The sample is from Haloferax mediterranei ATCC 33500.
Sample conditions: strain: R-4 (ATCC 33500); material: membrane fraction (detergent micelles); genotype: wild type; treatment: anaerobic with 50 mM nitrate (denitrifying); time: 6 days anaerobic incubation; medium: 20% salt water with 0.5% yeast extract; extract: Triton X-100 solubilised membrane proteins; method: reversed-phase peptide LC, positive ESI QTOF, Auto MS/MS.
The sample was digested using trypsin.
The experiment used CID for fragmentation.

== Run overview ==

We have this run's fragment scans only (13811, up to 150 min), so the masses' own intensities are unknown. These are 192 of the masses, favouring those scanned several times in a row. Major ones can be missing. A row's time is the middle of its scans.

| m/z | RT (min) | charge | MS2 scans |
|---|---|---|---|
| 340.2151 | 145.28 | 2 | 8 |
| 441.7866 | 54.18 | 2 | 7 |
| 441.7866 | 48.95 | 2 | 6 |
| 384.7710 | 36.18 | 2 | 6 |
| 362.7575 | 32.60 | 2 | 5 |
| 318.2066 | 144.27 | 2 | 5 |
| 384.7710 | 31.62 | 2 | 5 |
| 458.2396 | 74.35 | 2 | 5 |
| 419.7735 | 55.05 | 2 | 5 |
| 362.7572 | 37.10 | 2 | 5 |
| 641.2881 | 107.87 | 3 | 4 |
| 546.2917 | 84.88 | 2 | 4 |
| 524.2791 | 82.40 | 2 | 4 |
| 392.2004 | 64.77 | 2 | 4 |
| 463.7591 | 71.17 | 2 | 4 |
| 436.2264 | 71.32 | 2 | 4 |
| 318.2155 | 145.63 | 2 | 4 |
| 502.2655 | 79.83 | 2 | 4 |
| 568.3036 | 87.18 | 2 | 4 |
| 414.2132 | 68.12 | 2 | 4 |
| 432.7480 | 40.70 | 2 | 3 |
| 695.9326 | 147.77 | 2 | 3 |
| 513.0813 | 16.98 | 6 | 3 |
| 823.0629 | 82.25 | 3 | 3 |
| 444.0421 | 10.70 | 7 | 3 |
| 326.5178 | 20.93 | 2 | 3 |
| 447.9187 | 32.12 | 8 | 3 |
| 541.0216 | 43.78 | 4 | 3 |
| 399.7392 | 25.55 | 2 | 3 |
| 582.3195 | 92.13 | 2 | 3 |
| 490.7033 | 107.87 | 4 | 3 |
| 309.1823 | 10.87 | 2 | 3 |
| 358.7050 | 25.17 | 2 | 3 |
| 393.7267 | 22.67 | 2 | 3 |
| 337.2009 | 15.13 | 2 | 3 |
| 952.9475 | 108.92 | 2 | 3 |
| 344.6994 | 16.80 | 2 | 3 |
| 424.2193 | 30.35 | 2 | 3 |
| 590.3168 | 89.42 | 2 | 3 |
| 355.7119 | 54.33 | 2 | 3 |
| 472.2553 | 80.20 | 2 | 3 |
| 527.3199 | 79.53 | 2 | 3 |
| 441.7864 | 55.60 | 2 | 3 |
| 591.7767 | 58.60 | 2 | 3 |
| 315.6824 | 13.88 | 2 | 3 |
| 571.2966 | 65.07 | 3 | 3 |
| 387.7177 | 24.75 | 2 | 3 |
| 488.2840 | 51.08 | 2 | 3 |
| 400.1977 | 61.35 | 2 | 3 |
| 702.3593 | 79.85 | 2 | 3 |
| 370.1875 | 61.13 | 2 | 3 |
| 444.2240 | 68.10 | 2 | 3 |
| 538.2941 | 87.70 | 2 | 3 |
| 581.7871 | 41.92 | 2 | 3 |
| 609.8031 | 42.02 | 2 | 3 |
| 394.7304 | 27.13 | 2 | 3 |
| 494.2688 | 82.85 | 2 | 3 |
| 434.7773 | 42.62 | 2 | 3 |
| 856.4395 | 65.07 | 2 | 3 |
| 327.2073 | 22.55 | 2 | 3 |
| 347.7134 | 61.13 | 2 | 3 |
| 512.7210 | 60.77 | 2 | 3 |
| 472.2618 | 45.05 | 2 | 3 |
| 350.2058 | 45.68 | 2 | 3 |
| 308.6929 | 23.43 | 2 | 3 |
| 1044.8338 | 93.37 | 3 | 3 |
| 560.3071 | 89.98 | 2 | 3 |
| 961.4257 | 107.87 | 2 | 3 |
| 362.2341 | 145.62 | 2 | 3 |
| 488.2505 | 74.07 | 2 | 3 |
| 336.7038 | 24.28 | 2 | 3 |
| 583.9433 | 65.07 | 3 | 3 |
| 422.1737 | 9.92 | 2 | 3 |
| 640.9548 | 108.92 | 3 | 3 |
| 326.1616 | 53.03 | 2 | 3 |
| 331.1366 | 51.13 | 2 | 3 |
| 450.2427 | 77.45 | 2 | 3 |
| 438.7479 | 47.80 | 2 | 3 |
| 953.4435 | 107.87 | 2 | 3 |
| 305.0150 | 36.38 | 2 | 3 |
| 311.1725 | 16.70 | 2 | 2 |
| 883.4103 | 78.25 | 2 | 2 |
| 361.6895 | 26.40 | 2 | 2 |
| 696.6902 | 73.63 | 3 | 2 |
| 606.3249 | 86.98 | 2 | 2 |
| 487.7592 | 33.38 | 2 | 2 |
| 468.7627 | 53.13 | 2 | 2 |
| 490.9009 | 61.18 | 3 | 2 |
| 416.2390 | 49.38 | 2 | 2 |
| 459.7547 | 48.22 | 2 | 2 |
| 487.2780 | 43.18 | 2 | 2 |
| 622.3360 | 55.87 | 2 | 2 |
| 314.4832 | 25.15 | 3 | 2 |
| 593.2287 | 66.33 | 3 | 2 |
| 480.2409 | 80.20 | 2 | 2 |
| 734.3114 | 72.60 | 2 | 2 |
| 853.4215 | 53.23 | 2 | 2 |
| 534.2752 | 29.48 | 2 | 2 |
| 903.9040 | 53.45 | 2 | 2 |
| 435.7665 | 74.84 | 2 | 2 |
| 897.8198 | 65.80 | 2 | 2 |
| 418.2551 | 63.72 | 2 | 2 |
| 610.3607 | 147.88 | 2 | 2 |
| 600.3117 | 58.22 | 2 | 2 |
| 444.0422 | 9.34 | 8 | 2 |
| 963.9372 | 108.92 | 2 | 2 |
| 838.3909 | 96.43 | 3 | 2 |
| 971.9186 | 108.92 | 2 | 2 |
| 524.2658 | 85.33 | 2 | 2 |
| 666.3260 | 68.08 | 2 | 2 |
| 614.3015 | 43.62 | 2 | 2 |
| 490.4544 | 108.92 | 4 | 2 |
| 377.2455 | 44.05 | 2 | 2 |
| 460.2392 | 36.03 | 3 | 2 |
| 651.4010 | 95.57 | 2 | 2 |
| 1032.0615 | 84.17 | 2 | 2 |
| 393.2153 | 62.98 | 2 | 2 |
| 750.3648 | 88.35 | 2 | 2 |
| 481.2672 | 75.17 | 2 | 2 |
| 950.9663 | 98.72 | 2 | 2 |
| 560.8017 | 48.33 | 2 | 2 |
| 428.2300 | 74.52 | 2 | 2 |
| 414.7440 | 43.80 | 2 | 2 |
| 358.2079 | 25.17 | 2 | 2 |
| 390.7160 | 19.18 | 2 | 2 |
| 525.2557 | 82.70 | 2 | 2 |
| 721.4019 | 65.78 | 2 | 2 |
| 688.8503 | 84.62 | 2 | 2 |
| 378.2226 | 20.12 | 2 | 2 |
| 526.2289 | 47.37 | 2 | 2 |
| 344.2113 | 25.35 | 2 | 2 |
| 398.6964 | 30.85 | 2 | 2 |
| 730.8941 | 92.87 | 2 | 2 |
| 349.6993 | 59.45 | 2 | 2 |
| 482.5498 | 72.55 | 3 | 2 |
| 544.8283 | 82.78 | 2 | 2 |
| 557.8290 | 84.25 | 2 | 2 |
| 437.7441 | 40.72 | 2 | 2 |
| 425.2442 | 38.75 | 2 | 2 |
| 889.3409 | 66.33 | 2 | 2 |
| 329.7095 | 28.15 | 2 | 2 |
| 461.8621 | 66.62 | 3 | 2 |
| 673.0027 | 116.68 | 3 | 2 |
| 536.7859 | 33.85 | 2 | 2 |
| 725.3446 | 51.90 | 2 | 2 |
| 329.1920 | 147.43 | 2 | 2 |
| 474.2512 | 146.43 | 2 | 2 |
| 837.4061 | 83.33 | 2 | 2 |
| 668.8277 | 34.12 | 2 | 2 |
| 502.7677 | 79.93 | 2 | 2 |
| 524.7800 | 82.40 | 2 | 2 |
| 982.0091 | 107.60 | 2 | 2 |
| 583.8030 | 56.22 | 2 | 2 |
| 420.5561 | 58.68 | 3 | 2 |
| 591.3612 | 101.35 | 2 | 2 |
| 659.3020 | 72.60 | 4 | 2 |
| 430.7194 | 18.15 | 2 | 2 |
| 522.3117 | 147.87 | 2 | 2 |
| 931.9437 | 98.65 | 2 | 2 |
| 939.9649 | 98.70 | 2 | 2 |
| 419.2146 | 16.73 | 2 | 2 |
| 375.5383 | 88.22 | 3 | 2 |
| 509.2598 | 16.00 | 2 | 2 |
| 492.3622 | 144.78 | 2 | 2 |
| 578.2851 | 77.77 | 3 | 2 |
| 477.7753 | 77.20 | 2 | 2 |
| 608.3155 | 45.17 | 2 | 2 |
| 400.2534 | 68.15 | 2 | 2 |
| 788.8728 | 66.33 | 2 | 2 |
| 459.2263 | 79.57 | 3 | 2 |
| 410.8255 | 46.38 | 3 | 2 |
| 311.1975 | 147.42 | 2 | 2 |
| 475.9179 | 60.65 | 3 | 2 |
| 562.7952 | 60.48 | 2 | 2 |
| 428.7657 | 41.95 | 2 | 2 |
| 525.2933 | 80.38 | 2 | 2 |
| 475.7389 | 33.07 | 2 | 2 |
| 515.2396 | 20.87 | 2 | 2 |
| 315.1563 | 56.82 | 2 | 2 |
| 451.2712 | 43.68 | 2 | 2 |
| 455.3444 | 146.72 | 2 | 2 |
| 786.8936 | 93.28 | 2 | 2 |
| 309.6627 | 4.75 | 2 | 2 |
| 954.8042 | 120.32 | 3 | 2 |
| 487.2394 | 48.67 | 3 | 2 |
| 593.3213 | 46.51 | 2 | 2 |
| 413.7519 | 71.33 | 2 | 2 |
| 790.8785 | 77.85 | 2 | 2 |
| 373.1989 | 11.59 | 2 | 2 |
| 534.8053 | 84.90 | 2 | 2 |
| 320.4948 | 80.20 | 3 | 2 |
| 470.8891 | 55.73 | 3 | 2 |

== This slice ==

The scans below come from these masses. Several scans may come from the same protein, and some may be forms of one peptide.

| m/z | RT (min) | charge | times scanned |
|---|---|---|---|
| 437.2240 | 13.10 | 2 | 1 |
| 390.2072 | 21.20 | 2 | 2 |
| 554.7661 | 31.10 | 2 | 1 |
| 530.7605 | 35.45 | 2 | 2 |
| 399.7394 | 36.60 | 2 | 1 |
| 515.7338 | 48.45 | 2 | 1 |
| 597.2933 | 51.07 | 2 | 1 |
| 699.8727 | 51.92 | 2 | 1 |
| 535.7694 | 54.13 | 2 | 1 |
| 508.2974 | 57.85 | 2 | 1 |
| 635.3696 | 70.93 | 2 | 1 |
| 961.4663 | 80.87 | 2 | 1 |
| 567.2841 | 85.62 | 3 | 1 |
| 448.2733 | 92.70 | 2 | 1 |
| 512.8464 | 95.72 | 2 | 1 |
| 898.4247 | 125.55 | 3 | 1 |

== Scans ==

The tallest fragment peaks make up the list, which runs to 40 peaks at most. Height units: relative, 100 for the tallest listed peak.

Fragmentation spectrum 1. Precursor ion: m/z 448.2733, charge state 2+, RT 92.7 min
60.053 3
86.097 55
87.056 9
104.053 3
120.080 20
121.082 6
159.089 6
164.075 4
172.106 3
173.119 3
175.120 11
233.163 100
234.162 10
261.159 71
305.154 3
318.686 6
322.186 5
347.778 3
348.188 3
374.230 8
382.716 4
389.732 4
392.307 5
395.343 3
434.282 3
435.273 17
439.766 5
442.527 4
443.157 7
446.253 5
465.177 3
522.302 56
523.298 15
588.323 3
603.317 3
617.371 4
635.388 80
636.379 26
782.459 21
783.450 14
Likeliest peptide: LFLSLFR
Match confidence: 0.99
Other contenders: nothing close
Annotation:
86.10  imm. L/I
120.08  imm. F
175.12  y1
233.16  a2
261.16  b2
322.19  y2
435.27  y3
439.77  parent-17^2+
522.30  y4
617.37  y5-18
635.39  y5
782.46  y6

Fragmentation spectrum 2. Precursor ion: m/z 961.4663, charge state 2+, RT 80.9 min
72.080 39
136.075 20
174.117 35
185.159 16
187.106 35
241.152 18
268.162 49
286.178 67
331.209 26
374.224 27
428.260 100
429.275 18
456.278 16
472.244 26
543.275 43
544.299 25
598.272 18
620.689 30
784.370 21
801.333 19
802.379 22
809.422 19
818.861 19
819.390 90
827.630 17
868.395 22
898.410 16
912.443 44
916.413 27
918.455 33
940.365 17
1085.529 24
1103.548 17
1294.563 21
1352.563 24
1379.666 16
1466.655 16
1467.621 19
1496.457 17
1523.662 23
Likeliest peptide: VSVLGDGSSMAVFEDPGVR
Match confidence: 0.99
Other contenders: nothing close
Annotation:
72.08  imm. V
187.11  b2
268.16  b3-18
286.18  b3
331.21  y3
428.26  y4
456.28  b5
543.28  y5
784.37  b9-18
802.38  b9
819.39  y7
918.46  y8
1085.53  b12-18
1103.55  b12
1379.67  b14
1466.66  y14
1523.66  y15

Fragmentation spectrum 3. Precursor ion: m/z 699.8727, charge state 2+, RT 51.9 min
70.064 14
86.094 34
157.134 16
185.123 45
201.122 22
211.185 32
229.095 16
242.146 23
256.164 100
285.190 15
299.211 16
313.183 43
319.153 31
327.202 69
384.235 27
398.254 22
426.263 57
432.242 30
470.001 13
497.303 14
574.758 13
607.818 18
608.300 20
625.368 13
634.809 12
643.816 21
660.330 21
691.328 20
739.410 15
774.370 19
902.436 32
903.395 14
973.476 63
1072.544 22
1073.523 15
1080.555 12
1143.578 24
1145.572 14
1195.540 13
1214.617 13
Likeliest peptide: IAAAVAQNPMLDGK
Match confidence: 0.99
Other contenders: nothing close
Annotation:
70.06  imm. P
86.09  imm. L/I
157.13  a2
256.16  b3
313.18  AAAV internal
327.20  b4
426.26  b5
432.24  y4
497.30  b6
607.82  y12^2+
625.37  b7
634.81  y13-17^2+
660.33  y6
739.41  b8
774.37  y7
902.44  y8
973.48  y9
1072.54  y10
1143.58  y11
1214.62  y12

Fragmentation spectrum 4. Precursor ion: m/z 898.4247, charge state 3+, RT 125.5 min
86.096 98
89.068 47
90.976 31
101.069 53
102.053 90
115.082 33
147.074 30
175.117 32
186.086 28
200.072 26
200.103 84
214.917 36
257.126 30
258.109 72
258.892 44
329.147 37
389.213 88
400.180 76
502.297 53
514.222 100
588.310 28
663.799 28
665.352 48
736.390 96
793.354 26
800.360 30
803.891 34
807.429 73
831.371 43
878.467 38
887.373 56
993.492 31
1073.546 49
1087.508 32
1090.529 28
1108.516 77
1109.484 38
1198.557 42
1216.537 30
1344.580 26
Likeliest peptide: AQEANPFESLQEQIDDAAAYLDVR
Match confidence: 0.99
Other contenders: nothing close
Annotation:
86.10  imm. L/I
101.07  imm. Q
102.05  imm. E
175.12  y1
186.09  AN internal
200.10  b2
329.15  b3
389.21  y3
400.18  b4
502.30  y4
514.22  b5
665.35  y5
736.39  y6
803.89  y14^2+
807.43  y7
878.47  y8
887.37  b8
993.49  y9
1087.51  b10
1090.53  y19^2+
1108.52  y10
1198.56  b11-17
1344.58  b12

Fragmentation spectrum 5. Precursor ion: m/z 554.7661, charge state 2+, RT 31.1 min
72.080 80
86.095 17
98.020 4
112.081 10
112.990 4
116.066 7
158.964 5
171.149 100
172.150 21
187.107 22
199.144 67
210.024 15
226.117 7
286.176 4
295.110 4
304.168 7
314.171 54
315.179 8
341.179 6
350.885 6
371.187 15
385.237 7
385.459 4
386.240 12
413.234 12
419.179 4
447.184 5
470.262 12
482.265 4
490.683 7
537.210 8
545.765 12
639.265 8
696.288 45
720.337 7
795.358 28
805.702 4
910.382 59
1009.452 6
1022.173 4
Likeliest peptide: VVDVGGYDER
Match confidence: 0.99
Other contenders: nothing close
Annotation:
72.08  imm. V
171.15  a2
199.14  b2
286.18  a3
314.17  b3
371.19  VDVG internal
413.23  b4
419.18  y3
447.18  y8-17^2+
470.26  b5
545.77  parent-18^2+
639.27  y5
696.29  y6
795.36  y7
910.38  y8
1009.45  y9

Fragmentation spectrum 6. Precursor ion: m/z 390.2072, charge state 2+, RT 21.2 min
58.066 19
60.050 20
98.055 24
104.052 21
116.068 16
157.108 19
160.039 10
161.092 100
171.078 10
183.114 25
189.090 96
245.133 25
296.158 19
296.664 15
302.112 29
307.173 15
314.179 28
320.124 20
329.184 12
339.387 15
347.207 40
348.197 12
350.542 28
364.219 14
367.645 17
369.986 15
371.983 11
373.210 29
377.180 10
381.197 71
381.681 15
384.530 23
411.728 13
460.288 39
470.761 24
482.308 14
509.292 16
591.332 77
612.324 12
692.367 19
Likeliest peptide: STMLTAR
Match confidence: 0.95
Other contenders: nothing close
Annotation:
104.05  imm. M
157.11  y1-18
161.09  a2
171.08  b2-18
189.09  b2
245.13  ML internal
302.11  b3-18
320.12  b3
347.21  y3
381.20  parent-18^2+
460.29  y4
591.33  y5
692.37  y6

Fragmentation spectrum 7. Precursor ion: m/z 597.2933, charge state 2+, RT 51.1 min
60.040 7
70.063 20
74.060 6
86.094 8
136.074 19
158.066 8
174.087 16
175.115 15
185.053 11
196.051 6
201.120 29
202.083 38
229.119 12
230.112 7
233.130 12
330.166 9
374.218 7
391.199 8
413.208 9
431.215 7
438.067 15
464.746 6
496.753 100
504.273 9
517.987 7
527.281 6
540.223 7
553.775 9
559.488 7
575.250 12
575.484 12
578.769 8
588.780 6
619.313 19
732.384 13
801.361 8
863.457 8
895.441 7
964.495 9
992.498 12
Likeliest peptide: SNPYLDITDR
Match confidence: 0.99
Other contenders: nothing close
Annotation:
70.06  imm. P
74.06  imm. T
86.09  imm. L/I
136.07  imm. Y
174.09  a2
175.12  y1
185.05  b2-17
201.12  LD-28 internal
202.08  b2
229.12  LD internal
330.17  DIT internal
391.20  y3
496.75  y8^2+
504.27  y4
553.78  y9^2+
588.78  parent-17^2+
619.31  y5
732.38  y6
895.44  y7
992.50  y8

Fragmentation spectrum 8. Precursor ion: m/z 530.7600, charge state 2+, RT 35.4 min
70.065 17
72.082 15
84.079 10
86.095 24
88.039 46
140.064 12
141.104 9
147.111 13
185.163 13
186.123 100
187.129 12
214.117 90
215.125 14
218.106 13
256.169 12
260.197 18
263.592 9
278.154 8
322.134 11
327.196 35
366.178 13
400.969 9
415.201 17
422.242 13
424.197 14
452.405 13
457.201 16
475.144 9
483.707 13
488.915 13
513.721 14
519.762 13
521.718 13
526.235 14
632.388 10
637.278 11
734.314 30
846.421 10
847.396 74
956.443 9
Likeliest peptide: no reliable match

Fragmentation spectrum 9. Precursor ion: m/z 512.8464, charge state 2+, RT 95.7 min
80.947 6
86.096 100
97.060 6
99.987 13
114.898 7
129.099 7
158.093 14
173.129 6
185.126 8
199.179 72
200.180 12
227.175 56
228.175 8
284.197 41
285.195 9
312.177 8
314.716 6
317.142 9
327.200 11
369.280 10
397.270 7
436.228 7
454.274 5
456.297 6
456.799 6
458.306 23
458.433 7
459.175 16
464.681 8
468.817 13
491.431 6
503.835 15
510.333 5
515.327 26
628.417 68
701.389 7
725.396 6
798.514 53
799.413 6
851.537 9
Likeliest peptide: LLGILGLAVR
Match confidence: 0.99
Other contenders: nothing close
Annotation:
86.10  imm. L/I
158.09  y1-17
185.13  LA internal
199.18  a2
200.18  a2 13C
227.18  b2
284.20  b3
314.72  y6^2+
456.30  y9^2+
456.80  y9^2+ 13C
458.31  y4
503.84  parent-18^2+
515.33  y5
628.42  y6
798.51  y8

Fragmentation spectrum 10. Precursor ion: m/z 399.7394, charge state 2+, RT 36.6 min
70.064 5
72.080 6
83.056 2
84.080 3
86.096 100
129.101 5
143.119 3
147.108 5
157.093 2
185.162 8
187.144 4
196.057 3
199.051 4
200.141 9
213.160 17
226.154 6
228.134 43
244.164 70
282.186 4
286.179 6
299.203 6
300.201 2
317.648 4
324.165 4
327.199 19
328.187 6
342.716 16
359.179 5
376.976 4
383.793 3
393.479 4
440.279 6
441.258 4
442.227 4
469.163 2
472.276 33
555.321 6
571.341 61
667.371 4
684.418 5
Likeliest peptide: GGIVIDPK
Match confidence: 0.98
Other contenders: nothing close
Annotation:
70.06  imm. P
72.08  imm. V
84.08  imm. K-17
86.10  imm. L/I
129.10  y1-18
185.16  IV-28 internal
200.14  a3
213.16  IV internal
226.15  y2-18
228.13  b3
244.16  y2
286.18  y5^2+
299.20  a4
327.20  b4
328.19  VID internal
342.72  y6^2+
440.28  b5
472.28  y4
555.32  b6
571.34  y5
684.42  y6

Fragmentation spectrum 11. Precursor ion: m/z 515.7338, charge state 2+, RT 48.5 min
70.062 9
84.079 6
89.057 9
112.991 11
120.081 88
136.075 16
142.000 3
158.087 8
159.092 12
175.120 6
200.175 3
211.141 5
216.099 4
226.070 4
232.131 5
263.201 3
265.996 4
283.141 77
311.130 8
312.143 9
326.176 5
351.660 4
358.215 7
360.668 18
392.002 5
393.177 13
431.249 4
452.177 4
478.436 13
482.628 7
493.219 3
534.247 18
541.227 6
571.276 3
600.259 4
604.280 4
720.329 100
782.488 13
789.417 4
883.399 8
Likeliest peptide: FYWTEER
Match confidence: 0.90
Other contenders: nothing close
Annotation:
120.08  imm. F
136.08  imm. Y
159.09  imm. W
175.12  y1
283.14  a2
351.66  y5-18^2+
360.67  y5^2+
534.25  y4
720.33  y5
883.40  y6

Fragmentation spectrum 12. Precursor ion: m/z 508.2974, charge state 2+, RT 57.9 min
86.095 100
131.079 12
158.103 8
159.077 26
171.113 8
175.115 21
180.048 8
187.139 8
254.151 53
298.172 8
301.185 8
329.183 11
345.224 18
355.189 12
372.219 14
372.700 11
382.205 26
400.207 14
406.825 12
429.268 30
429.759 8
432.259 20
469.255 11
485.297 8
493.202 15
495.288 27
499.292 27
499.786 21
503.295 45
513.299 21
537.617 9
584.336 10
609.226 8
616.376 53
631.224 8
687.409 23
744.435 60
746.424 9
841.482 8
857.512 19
Likeliest peptide: GTLGALASGLR
Match confidence: 0.99
Other contenders: nothing close
Annotation:
86.10  imm. L/I
131.08  a2
159.08  b2
171.11  LG internal
175.12  y1
254.15  b3-18
301.19  a4
329.18  b4
345.22  y3
382.21  b5-18
429.27  y9^2+
432.26  y4
495.29  b6-18
499.29  parent-18^2+
499.79  parent-17^2+
503.30  y5
513.30  b6
584.34  b7
616.38  y6
687.41  y7
744.44  y8
841.48  b10
857.51  y9

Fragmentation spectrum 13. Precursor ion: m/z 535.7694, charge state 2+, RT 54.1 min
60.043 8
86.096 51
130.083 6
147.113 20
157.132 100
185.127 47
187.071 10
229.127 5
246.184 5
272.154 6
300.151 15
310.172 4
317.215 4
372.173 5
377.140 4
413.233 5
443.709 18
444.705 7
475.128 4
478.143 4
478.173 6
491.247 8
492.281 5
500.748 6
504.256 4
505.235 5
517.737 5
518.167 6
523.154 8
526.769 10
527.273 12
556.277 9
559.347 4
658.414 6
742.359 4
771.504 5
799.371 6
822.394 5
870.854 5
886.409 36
Likeliest peptide: ALSGWM[Oxidation]VYK
Match confidence: 0.99
Other contenders: nothing close
Annotation:
86.10  imm. L/I
147.11  y1
157.13  a2
185.13  b2
310.17  y2
443.71  y7^2+
478.17  SGWM[Oxidation] internal
491.25  y8-18^2+
492.28  y4-64
526.77  parent-18^2+
527.27  parent-18^2+ 13C
556.28  y4
742.36  y5
799.37  y6
886.41  y7

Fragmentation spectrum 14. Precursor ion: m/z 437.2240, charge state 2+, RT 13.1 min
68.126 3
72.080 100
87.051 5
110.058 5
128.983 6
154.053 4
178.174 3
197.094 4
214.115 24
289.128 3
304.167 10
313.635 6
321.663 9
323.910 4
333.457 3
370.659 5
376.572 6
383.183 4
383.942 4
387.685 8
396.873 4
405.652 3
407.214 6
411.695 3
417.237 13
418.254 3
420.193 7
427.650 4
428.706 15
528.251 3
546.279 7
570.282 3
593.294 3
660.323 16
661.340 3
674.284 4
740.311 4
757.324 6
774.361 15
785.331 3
Likeliest peptide: VNNELER
Match confidence: 0.99
Other contenders: nothing close
Annotation:
72.08  imm. V
214.12  b2
321.66  y5-18^2+
387.69  y6^2+
417.24  y3
428.71  parent-17^2+
546.28  y4
570.28  b5
660.32  y5
757.32  y6-17
774.36  y6

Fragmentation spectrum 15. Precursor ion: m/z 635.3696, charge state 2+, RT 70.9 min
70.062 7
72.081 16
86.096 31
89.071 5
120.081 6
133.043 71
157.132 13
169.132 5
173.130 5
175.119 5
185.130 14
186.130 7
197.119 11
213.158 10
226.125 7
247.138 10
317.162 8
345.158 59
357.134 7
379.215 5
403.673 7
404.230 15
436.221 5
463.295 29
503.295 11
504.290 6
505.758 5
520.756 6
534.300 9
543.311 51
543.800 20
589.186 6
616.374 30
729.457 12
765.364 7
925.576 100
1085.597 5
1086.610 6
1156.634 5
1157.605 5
Likeliest peptide: IAC[Carbamidomethyl]PVLLVAGTR
Match confidence: 0.99
Other contenders: nothing close
Annotation:
70.06  imm. P
72.08  imm. V
86.10  imm. L/I
133.04  imm. C(cam)
157.13  a2
175.12  y1
185.13  b2
213.16  VL internal
317.16  a3
345.16  b3
404.23  y4
463.30  y9^2+
503.30  y5
534.30  y10-18^2+
543.31  y10^2+
616.37  y6
729.46  y7
925.58  y9
1085.60  y10
1156.63  y11

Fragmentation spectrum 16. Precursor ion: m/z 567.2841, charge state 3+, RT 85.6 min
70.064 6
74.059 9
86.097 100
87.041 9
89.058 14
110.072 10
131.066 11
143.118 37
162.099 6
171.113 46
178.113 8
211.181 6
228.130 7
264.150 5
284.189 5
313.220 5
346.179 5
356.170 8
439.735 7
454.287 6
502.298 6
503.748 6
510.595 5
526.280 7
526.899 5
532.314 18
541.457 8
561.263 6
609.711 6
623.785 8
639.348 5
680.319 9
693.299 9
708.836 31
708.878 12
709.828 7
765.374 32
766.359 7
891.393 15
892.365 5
Likeliest peptide: GLLGLAFHPEFGDNGR
Match confidence: 0.90
Other contenders: nothing close
Annotation:
70.06  imm. P
86.10  imm. L/I
110.07  imm. H
143.12  a2
171.11  b2
346.18  y3
356.17  AFH internal
623.79  y11^2+
680.32  y12^2+
708.84  y13^2+
765.37  y14^2+
891.39  y8

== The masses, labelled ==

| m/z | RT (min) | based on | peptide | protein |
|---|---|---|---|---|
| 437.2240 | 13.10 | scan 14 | VNNELER | gdhA1 |
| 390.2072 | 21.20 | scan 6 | STMLTAR | gdhA1 |
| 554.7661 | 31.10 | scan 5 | VVDVGGYDER | qgd |
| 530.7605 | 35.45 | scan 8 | unknown | - |
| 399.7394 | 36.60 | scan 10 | GGIVIDPK | gdhA1 |
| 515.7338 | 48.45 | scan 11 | FYWTEER | gdhA1 |
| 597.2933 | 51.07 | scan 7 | SNPYLDITDR | qgd |
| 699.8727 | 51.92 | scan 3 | IAAAVAQNPMLDGK | Hydrolase (I3R7N2) |
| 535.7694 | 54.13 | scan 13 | ALSGWM[Oxidation]VYK | gdhA1 |
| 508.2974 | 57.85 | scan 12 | GTLGALASGLR | Hydrolase (I3R7N2) |
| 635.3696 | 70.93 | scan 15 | IAC[Carbamidomethyl]PVLLVAGTR | Hydrolase (I3R7N2) |
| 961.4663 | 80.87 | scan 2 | VSVLGDGSSMAVFEDPGVR | Hydrolase (I3R7N2) |
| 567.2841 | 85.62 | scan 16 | GLLGLAFHPEFGDNGR | qgd |
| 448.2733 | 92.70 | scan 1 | LFLSLFR | Hydrolase (I3R7N2) |
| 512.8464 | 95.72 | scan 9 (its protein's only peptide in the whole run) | LLGILGLAVR | lolC (rests on one peptide) |
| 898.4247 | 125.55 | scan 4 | AQEANPFESLQEQIDDAAAYLDVR | gdhA1 |

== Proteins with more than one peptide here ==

- Scans 1, 2, 3, 12 and 15: 5 peptides of Hydrolase (HFX_2561, I3R7N2). These scans cover residues 150-163, 173-183, 196-214, 235-241 and 251-262 of its 313 residues.
- Scans 4, 6, 10, 11, 13 and 14: 6 peptides of Glutamate dehydrogenase (gdhA1, I3R4R5). These scans cover residues 2-25, 86-94, 107-114, 193-199 and 360-373 of its 417 residues.
- Scans 5, 7 and 16: 3 peptides of Quinoprotein glucose dehydrogenase (qgd, I3R3B1). These scans cover residues 116-151 of its 470 residues.